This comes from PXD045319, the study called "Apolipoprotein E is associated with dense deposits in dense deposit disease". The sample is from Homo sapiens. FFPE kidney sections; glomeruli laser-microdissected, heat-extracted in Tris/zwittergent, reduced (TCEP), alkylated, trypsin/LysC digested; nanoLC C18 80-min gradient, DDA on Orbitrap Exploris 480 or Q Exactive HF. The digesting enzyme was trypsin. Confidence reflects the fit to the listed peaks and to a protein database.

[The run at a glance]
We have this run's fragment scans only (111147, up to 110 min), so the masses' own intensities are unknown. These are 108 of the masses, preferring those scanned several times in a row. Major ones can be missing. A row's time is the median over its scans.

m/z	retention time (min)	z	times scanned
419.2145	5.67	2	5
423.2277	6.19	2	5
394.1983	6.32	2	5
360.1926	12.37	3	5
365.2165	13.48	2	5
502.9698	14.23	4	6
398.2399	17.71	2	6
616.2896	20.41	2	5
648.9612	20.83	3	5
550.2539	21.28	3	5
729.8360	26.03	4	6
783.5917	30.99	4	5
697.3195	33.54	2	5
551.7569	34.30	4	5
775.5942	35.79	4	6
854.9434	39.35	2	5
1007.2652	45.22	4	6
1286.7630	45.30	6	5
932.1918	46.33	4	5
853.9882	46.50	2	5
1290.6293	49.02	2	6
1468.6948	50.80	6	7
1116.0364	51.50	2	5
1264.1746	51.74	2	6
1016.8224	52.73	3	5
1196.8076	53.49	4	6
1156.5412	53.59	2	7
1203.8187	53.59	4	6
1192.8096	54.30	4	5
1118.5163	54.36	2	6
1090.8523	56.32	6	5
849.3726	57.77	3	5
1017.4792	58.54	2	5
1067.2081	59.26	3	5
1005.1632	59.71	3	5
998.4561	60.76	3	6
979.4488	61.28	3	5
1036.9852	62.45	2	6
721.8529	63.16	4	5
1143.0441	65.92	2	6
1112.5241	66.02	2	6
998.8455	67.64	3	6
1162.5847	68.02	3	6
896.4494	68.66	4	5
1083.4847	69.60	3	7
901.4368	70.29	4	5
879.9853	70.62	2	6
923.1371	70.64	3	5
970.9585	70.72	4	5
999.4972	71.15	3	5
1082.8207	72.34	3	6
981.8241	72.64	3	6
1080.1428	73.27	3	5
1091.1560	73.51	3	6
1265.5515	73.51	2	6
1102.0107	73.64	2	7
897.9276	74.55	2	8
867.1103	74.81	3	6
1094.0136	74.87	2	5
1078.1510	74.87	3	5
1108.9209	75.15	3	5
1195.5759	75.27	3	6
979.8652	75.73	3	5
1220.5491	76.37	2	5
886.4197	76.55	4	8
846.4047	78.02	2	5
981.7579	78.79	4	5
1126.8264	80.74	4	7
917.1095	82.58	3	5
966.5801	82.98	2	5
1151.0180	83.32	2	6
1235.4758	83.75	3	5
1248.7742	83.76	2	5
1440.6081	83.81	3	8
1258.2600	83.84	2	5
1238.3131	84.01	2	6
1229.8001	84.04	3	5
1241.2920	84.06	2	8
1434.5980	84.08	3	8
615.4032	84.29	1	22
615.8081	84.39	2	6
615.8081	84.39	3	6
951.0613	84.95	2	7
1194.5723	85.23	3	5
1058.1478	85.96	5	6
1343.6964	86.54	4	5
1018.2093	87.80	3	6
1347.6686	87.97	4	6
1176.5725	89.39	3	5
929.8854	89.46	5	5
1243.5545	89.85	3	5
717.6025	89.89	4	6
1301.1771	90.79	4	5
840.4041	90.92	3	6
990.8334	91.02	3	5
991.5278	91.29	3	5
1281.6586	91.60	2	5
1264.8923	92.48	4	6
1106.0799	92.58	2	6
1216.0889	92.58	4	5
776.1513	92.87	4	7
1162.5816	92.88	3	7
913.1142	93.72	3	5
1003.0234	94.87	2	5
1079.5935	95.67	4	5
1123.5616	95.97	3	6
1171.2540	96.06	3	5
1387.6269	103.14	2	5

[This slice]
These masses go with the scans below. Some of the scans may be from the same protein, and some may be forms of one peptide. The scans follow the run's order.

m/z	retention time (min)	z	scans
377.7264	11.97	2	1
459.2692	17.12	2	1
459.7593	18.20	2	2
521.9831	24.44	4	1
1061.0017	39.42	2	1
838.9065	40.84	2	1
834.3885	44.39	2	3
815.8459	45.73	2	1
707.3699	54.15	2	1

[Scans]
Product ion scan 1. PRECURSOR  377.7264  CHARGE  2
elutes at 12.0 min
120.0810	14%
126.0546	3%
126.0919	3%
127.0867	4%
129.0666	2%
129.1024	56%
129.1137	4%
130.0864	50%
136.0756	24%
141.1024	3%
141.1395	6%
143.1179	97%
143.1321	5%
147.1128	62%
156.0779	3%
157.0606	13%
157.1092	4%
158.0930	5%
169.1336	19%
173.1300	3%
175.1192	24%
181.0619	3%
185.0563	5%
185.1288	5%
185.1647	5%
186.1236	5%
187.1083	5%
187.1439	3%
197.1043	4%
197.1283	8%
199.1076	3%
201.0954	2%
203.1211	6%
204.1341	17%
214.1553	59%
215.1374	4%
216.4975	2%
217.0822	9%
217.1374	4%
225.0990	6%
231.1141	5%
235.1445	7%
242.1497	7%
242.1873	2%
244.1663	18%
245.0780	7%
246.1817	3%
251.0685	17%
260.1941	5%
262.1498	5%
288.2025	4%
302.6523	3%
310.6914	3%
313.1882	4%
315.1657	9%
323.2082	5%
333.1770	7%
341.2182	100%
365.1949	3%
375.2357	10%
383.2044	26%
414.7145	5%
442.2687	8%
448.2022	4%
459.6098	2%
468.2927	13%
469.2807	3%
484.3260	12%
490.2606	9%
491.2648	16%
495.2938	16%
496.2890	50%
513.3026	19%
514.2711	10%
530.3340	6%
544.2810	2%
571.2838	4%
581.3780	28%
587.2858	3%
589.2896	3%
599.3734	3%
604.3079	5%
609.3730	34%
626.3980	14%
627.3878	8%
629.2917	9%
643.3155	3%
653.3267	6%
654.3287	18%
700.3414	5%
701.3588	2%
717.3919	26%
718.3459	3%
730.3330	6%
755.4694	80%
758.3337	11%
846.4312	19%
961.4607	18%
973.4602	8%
Candidate sequences: {"(cam)-ALATPPK": "90%"}
Source protein: PDZ and LIM domain protein 2 (PDLIM2, Q96JY6)
Ion assignments:
- b1, 129.0666
- y1-H2O, 129.1024
- y1-NH3, 130.0864
- y1, 147.1128
- a2, 214.1553
- b2, 242.1497
- y2, 244.1663
- b3, 313.1882
- y3-H2O, 323.2082
- y3, 341.2182
- y4, 442.2687
- y5-H2O, 495.2938
- y5, 513.3026
- y6, 626.3980

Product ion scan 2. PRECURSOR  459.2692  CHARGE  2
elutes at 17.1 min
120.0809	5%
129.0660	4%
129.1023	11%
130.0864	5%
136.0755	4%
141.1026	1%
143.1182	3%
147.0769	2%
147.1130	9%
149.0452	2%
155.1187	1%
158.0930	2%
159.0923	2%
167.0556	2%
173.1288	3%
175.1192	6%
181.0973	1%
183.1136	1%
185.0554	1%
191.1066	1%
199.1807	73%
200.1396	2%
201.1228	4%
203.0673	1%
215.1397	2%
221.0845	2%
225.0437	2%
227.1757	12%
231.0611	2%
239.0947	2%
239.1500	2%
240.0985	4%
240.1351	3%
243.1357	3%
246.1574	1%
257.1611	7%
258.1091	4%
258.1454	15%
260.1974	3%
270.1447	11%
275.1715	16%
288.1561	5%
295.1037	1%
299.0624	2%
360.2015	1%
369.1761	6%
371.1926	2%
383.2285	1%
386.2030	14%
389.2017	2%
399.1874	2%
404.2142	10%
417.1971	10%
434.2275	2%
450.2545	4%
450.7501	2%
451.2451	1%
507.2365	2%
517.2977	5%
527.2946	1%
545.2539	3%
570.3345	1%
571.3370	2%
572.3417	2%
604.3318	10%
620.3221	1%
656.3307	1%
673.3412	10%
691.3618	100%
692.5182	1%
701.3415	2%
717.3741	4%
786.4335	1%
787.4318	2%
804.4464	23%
Candidate sequences: {"IISSIEQK": "99%"}
Source protein: 14-3-3 protein epsilon (YWHAE, P62258)
Ion assignments:
- y1-H2O, 129.1023
- y1-NH3, 130.0864
- y1, 147.1130
- int IS-CO, 173.1288
- int IS-H2O, 183.1136
- a2, 199.1807
- int IS, 201.1228
- int IE-CO, 215.1397
- b2, 227.1757
- int EQ-H2O, 240.0985
- int IE, 243.1357
- y2-H2O, 257.1611
- int EQ, 258.1091
- y2-NH3, 258.1454
- int ISS-H2O, 270.1447
- y2, 275.1715
- int ISS, 288.1561
- int IEQ, 371.1926
- b4-H2O, 383.2285
- y3-H2O, 386.2030
- y3, 404.2142
- int SSIE, 417.1971
- y4, 517.2977
- y5, 604.3318
- y6, 691.3618
- y7-H2O, 786.4335
- y7, 804.4464

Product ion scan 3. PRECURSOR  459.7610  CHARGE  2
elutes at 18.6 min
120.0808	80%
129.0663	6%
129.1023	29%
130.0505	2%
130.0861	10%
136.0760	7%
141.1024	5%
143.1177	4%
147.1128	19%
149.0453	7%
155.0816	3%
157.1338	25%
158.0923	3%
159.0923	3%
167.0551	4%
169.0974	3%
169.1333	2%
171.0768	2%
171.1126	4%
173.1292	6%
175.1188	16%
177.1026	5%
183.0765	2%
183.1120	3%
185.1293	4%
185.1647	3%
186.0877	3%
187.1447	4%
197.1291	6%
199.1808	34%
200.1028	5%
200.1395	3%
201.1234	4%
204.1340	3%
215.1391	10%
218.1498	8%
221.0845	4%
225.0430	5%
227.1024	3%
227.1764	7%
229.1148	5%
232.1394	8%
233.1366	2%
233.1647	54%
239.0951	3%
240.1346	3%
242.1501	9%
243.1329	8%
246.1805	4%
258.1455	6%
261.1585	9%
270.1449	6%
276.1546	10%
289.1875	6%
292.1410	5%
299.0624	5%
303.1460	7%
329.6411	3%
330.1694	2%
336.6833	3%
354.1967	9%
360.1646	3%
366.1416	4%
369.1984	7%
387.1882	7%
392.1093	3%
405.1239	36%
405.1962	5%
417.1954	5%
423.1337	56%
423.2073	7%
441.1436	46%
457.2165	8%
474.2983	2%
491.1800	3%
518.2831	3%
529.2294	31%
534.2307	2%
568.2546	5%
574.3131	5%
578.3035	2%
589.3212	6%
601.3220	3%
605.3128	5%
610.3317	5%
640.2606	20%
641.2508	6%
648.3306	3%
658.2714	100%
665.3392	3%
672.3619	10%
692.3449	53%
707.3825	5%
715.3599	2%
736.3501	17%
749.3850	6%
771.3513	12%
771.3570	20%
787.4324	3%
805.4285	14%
Compared with scan 2, this peptide measures about 0.98 Da heavier. Recurring here: scan 2's b2 and y1. Shifted by that mass: scan 2's y2 to 276.1546, y3 to 405.1962, y4 to 518.2831, y5 to 605.3128, y6 to 692.3449.
Candidate sequences: {"IISSIEQ(deam)K": "99%"}
Source protein: 14-3-3 protein epsilon (YWHAE, P62258)
Ion assignments:
- y1-H2O, 129.1023
- y1-NH3, 130.0861
- y1, 147.1128
- a2, 199.1808
- b2, 227.1764
- y2-H2O, 258.1455
- y2, 276.1546
- y3-H2O, 387.1882
- y3, 405.1962
- y4, 518.2831
- y5, 605.3128
- y6, 692.3449
- y7, 805.4285

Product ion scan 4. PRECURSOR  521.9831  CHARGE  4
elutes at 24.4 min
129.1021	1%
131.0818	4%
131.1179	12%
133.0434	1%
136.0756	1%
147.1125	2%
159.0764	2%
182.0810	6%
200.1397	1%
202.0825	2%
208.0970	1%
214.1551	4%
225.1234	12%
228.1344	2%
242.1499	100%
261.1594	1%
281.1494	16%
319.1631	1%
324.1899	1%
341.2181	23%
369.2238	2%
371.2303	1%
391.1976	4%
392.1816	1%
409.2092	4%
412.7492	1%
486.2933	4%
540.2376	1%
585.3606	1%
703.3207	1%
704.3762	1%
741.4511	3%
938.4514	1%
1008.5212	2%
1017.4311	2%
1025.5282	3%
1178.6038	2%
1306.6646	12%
Candidate sequences: {"YRHPGC(cam)YTC(cam)ADC(cam)GLNLK": "60%"}
Source protein: PDZ and LIM domain protein 2 (PDLIM2, Q96JY6), if the peptide is right
Ion assignments:
- y1-H2O, 129.1021
- imm(C(cam)), 133.0434
- imm(Y), 136.0756
- y1, 147.1125
- y6, 704.3762
- b8-H2O, 1017.4311

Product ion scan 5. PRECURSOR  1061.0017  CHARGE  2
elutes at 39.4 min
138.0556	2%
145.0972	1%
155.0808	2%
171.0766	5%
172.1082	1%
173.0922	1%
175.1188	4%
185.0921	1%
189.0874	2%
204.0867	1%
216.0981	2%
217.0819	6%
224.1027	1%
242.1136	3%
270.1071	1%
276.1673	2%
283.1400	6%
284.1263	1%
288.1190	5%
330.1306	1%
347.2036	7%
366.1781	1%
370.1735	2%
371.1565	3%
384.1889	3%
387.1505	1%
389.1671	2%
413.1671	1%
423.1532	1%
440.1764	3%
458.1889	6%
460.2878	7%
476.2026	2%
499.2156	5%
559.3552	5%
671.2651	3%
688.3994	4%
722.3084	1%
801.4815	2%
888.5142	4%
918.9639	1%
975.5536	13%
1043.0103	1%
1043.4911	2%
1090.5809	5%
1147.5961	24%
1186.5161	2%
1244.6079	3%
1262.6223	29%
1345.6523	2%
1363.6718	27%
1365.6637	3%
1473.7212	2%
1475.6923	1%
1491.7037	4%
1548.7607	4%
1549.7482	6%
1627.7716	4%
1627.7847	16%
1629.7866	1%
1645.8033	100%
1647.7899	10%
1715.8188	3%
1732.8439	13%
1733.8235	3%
Candidate sequences: {"SQ(deam)ATSPGQTN(deam)GDSSLEVLATR": "98%"}
Source protein: PDZ and LIM domain protein 2 (PDLIM2, Q96JY6)
Ion assignments:
- int AT-CO, 145.0972
- int PG, 155.0808
- int AT, 173.0922
- y1, 175.1188
- int SP, 185.0921
- a2, 189.0874
- b2, 217.0819
- int SPG-H2O, 224.1027
- int SPG, 242.1136
- b3-H2O, 270.1071
- y2, 276.1673
- int PGQ, 283.1400
- b3, 288.1190
- y3, 347.2036
- int SPGQ, 370.1735
- b4-H2O, 371.1565
- int PGQT, 384.1889
- b4, 389.1671
- b5-H2O, 458.1889
- y4, 460.2878
- b5, 476.2026
- int PGQTN(deam), 499.2156
- y5, 559.3552
- y6, 688.3994
- y7, 801.4815
- y8, 888.5142
- y9, 975.5536
- y10, 1090.5809
- y11, 1147.5961
- y12-H2O, 1244.6079
- y12, 1262.6223
- y13-H2O, 1345.6523
- y13, 1363.6718
- y14-H2O, 1473.7212
- y15, 1548.7607
- y16-H2O, 1627.7847
- y16, 1645.8033
- y17-NH3, 1715.8188
- y17, 1732.8439

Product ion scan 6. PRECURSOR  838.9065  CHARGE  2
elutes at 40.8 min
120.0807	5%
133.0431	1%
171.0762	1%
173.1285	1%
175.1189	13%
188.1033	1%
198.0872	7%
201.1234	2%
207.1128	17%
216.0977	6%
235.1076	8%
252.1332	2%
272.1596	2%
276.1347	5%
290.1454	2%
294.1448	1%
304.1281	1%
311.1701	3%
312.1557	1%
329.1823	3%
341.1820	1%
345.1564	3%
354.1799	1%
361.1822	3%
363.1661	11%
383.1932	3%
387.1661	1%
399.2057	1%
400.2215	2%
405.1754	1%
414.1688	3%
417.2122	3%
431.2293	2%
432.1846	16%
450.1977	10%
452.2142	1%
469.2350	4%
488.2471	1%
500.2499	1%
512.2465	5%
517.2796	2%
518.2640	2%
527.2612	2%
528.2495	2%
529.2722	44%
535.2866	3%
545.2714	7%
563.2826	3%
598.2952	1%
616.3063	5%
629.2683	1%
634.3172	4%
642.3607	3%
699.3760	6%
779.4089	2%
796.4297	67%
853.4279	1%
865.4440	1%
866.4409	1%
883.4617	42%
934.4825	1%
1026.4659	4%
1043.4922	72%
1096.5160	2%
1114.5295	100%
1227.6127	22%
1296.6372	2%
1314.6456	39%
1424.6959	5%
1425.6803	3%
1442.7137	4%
Candidate sequences: {"SFQSLAC(cam)SPGLPAADR": "99%"}
Source protein: PDZ and LIM domain protein 2 (PDLIM2, Q96JY6)
Ion assignments:
- imm(F), 120.0807
- imm(C(cam)), 133.0431
- int SL-CO, 173.1285
- y1, 175.1189
- int QS-CO, 188.1033
- int QS-H2O, 198.0872
- int SL, 201.1234
- a2, 207.1128
- int QS, 216.0977
- b2, 235.1076
- int SLA, 272.1596
- int FQ, 276.1347
- y2, 290.1454
- int QSL-H2O, 311.1701
- int QSL, 329.1823
- b3-H2O, 345.1564
- y3, 361.1822
- b3, 363.1661
- int QSLA, 400.2215
- b4-H2O, 432.1846
- b4, 450.1977
- y5-NH3, 512.2465
- y5, 529.2722
- a5, 535.2866
- b5-H2O, 545.2714
- b5, 563.2826
- b6-H2O, 616.3063
- b6, 634.3172
- y6, 642.3607
- y7, 699.3760
- y8-NH3, 779.4089
- y8, 796.4297
- y9-H2O, 865.4440
- y9-NH3, 866.4409
- y9, 883.4617
- y10-NH3, 1026.4659
- y10, 1043.4922
- y11-H2O, 1096.5160
- y11, 1114.5295
- y12, 1227.6127
- y13-H2O, 1296.6372
- y13, 1314.6456
- y14-H2O, 1424.6959
- y14-NH3, 1425.6803
- y14, 1442.7137

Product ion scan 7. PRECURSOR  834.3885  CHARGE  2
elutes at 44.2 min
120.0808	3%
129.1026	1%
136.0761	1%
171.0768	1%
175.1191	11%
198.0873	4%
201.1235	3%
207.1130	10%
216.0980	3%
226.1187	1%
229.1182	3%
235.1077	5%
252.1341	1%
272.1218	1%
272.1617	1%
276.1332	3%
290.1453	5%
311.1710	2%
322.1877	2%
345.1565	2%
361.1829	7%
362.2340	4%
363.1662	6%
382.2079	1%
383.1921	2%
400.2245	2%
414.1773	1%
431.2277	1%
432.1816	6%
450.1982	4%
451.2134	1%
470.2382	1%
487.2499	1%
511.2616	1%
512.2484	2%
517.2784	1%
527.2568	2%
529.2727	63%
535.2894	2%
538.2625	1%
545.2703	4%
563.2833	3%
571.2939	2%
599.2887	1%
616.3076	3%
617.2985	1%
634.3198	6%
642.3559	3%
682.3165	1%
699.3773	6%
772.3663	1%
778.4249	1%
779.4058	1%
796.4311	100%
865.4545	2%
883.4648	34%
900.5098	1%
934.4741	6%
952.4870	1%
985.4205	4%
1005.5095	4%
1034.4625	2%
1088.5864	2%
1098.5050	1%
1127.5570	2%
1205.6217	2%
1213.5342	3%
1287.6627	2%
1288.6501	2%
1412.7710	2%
Relative to scan 6, this peptide measures about 9.04 Da lighter. The peaks in common include scan 6's y1, y2, y3, y5, y6, y7, y8 and y9. Moved by the same mass: scan 6's y10 to 1034.4625.
Candidate sequences: {"SFQSLAC(triox)SPGLPAADR": "90%"}
Source protein: PDZ and LIM domain protein 2 (PDLIM2, Q96JY6)
Ion assignments:
- imm(F), 120.0808
- y1, 175.1191
- int QS-H2O, 198.0873
- int SL, 201.1235
- a2, 207.1130
- int QS, 216.0980
- b2, 235.1077
- int SLA, 272.1617
- int FQ, 276.1332
- y2, 290.1453
- b3-H2O, 345.1565
- y3, 361.1829
- b3, 363.1662
- b4, 450.1982
- y5-H2O, 511.2616
- y5-NH3, 512.2484
- y5, 529.2727
- a5, 535.2894
- b5-H2O, 545.2703
- b5, 563.2833
- b6-H2O, 616.3076
- b6-NH3, 617.2985
- b6, 634.3198
- y6, 642.3559
- y7, 699.3773
- y8-H2O, 778.4249
- y8-NH3, 779.4058
- y8, 796.4311
- y9-H2O, 865.4545
- y9, 883.4648
- y10, 1034.4625

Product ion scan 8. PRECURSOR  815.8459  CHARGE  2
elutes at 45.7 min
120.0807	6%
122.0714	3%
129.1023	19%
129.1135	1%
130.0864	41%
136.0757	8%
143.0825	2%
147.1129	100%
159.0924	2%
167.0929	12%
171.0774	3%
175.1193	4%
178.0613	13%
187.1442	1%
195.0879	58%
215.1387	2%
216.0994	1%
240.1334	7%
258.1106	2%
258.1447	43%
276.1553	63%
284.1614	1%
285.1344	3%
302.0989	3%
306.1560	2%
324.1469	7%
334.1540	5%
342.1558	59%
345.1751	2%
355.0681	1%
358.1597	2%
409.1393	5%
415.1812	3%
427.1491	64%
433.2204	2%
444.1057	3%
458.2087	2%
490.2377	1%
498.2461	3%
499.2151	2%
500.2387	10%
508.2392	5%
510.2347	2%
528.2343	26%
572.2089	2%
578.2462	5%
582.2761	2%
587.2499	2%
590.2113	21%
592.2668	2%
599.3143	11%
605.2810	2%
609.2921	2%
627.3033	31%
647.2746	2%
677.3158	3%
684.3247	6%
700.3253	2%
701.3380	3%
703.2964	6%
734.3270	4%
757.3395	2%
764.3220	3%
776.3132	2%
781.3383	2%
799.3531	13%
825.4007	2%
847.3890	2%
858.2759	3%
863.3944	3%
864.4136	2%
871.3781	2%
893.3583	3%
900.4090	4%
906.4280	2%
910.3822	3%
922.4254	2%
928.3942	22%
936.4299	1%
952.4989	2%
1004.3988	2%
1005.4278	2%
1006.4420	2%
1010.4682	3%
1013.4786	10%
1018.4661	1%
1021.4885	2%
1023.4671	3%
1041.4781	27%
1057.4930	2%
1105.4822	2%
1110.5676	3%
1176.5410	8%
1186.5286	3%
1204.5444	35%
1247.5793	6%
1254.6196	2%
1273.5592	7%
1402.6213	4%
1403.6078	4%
Candidate sequences: {"GHFWVGDELYC(triox)EK": "90%"}
Source protein: PDZ and LIM domain protein 2 (PDLIM2, Q96JY6)
Ion assignments:
- imm(F), 120.0807
- y1-H2O, 129.1023
- y1-NH3, 130.0864
- imm(Y), 136.0757
- y1, 147.1129
- imm(W), 159.0924
- a2, 167.0929
- b2, 195.0879
- y2-H2O, 258.1447
- y2, 276.1553
- int HF, 285.1344
- int GDE, 302.0989
- b3-H2O, 324.1469
- int FW, 334.1540
- b3, 342.1558
- int DEL, 358.1597
- y3-H2O, 409.1393
- int GDEL, 415.1812
- y3, 427.1491
- int FWV, 433.2204
- int YC(triox)E, 444.1057
- a4, 500.2387
- b4, 528.2343
- y4, 590.2113
- b5-H2O, 609.2921
- b5, 627.3033
- b6, 684.3247
- y5, 703.2964
- b7-H2O, 781.3383
- b7, 799.3531
- b8-H2O, 910.3822
- b8, 928.3942
- a9, 1013.4786
- b9-H2O, 1023.4671
- b9, 1041.4781
- a10, 1176.5410
- b10-H2O, 1186.5286
- b10, 1204.5444

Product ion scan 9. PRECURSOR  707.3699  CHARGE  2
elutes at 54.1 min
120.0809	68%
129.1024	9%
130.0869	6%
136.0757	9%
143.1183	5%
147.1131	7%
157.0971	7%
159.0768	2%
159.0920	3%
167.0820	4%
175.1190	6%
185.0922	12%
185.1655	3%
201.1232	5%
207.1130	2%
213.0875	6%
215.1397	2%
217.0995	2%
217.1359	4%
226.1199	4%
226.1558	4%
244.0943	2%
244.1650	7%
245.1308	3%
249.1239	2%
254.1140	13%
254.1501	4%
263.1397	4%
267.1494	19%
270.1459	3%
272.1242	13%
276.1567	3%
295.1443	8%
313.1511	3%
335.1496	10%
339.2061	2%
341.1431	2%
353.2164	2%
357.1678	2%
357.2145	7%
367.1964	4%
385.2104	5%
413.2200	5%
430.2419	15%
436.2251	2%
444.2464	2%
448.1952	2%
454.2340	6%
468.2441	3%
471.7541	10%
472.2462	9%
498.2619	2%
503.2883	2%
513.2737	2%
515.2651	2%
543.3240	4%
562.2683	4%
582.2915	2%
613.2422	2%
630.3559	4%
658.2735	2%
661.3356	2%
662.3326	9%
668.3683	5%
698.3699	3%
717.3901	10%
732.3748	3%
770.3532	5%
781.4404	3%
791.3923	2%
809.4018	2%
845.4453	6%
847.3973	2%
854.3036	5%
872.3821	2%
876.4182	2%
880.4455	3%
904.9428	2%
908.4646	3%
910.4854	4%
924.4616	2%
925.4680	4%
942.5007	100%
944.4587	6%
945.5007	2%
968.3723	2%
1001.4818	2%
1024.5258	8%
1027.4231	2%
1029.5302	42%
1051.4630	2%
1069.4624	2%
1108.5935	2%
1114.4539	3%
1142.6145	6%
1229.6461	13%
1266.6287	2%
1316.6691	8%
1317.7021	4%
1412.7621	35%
Candidate sequences: {"PSSLSPQSSLPASR": "99%"}
Source protein: PDZ and LIM domain protein 2 (PDLIM2, Q96JY6)
Ion assignments:
- a2, 157.0971
- int AS, 159.0768
- b2-H2O, 167.0820
- y1, 175.1190
- b2, 185.0922
- int SL, 201.1232
- int PQ, 226.1199
- b3-H2O, 254.1140
- b3, 272.1242
- int SPQ, 313.1511
- a4, 357.2145
- b4-H2O, 367.1964
- b4, 385.2104
- y4-NH3, 413.2200
- y4, 430.2419
- a5, 444.2464
- b5-H2O, 454.2340
- y9²⁺, 471.7541
- b5, 472.2462
- y10²⁺, 515.2651
- y5, 543.3240
- y6, 630.3559
- precursor-H2O²⁺, 698.3699
- y7, 717.3901
- y8, 845.4453
- y9-NH3, 925.4680
- y9, 942.5007
- y10, 1029.5302
- y11, 1142.6145
- y12, 1229.6461
- y13, 1316.6691

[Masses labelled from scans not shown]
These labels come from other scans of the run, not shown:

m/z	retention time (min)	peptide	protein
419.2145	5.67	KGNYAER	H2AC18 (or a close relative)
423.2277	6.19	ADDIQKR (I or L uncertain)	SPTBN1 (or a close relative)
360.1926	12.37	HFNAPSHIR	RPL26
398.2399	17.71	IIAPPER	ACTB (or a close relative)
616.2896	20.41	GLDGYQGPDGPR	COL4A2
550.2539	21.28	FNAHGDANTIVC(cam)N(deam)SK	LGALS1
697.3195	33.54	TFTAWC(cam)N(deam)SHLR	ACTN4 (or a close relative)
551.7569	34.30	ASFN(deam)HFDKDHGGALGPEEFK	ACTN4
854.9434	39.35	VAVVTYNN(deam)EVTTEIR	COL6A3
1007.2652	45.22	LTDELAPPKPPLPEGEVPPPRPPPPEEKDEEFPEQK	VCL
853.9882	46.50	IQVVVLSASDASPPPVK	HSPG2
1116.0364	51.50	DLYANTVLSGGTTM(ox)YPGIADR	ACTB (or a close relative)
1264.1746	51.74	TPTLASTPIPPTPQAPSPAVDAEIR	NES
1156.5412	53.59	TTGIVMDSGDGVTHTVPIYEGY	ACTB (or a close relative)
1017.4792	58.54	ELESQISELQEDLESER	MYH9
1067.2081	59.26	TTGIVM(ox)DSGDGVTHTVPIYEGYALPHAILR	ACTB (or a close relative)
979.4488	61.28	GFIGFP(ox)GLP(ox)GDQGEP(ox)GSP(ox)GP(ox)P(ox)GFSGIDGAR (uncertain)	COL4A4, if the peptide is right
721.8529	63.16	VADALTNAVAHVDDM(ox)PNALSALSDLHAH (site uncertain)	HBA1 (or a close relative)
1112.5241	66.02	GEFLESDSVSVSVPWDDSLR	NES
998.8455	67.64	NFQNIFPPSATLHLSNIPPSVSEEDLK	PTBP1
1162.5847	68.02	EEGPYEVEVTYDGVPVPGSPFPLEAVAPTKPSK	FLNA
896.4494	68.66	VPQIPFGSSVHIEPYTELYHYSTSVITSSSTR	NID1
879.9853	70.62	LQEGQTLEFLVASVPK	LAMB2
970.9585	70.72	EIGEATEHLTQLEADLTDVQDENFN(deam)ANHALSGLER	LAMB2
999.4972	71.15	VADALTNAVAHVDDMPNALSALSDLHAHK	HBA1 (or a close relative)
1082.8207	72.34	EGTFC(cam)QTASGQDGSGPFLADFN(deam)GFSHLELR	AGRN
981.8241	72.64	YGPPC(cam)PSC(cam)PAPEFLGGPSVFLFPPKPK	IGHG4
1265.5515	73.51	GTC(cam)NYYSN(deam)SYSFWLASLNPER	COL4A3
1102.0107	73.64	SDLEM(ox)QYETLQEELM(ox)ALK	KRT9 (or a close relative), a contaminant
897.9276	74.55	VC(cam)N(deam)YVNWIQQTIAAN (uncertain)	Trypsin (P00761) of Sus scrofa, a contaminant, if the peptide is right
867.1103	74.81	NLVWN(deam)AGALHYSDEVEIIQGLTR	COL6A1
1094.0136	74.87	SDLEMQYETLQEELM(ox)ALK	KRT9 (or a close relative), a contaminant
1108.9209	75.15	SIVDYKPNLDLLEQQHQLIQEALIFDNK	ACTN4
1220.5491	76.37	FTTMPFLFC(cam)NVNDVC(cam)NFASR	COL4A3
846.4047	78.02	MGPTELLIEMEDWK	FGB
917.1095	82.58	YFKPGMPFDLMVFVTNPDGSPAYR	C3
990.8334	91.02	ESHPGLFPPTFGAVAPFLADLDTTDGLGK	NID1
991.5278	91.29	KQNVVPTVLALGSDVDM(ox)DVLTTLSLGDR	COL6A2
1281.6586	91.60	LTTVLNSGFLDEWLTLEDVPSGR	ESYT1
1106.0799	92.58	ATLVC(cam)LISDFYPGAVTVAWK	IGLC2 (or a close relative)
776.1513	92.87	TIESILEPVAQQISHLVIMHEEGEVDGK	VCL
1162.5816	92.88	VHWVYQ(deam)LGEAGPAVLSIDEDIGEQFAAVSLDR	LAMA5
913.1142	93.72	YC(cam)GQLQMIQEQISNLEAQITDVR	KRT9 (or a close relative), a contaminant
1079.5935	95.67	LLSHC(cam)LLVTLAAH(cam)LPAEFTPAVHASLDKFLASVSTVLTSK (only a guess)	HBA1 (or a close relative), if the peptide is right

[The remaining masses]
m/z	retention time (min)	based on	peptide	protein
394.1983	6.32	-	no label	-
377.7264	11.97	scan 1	(cam)-ALATPPK	PDLIM2
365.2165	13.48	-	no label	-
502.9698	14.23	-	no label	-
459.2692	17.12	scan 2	IISSIEQK	YWHAE
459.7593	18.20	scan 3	IISSIEQ(deam)K	YWHAE
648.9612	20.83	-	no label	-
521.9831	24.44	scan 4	YRHPGC(cam)YTC(cam)ADC(cam)GLNLK (uncertain)	PDLIM2, if the peptide is right
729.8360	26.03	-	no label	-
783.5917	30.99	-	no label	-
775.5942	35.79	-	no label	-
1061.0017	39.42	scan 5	SQ(deam)ATSPGQTN(deam)GDSSLEVLATR	PDLIM2
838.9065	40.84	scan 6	SFQSLAC(cam)SPGLPAADR	PDLIM2
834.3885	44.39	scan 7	SFQSLAC(triox)SPGLPAADR	PDLIM2
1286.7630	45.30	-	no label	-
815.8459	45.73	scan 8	GHFWVGDELYC(triox)EK	PDLIM2
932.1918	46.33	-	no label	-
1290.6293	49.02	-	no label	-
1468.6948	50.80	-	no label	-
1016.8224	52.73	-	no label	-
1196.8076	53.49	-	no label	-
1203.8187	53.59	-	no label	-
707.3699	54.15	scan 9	PSSLSPQSSLPASR	PDLIM2
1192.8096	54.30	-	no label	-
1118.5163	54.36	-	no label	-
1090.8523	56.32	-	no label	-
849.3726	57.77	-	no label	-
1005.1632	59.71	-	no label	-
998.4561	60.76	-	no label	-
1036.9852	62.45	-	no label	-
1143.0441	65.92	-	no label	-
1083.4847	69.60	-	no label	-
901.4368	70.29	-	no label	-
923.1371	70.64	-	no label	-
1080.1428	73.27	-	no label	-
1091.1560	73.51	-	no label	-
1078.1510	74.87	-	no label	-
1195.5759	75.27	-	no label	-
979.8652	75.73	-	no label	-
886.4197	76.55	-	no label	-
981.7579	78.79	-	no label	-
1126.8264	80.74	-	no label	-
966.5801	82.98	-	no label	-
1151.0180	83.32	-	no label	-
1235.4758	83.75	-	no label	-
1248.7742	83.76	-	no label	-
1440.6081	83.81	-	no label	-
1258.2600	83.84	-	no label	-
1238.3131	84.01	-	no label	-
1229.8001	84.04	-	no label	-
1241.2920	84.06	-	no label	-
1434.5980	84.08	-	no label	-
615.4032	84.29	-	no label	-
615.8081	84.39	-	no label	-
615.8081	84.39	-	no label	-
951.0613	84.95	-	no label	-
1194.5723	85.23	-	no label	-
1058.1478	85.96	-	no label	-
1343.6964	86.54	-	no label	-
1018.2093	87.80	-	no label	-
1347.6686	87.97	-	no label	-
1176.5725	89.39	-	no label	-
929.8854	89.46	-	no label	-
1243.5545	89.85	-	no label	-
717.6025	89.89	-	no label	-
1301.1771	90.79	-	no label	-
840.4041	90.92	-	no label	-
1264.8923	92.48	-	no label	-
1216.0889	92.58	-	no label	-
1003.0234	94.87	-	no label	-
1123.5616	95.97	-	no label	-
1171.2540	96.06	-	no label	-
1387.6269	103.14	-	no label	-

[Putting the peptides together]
- Scans 1, 5, 6, 7, 8 and 9: 5 peptides of PDZ and LIM domain protein 2 (PDLIM2, Q96JY6). These scans cover residues 83-103, 154-169, 262-282 and 324-336 of its 352 residues. Scan 4 may belong here too.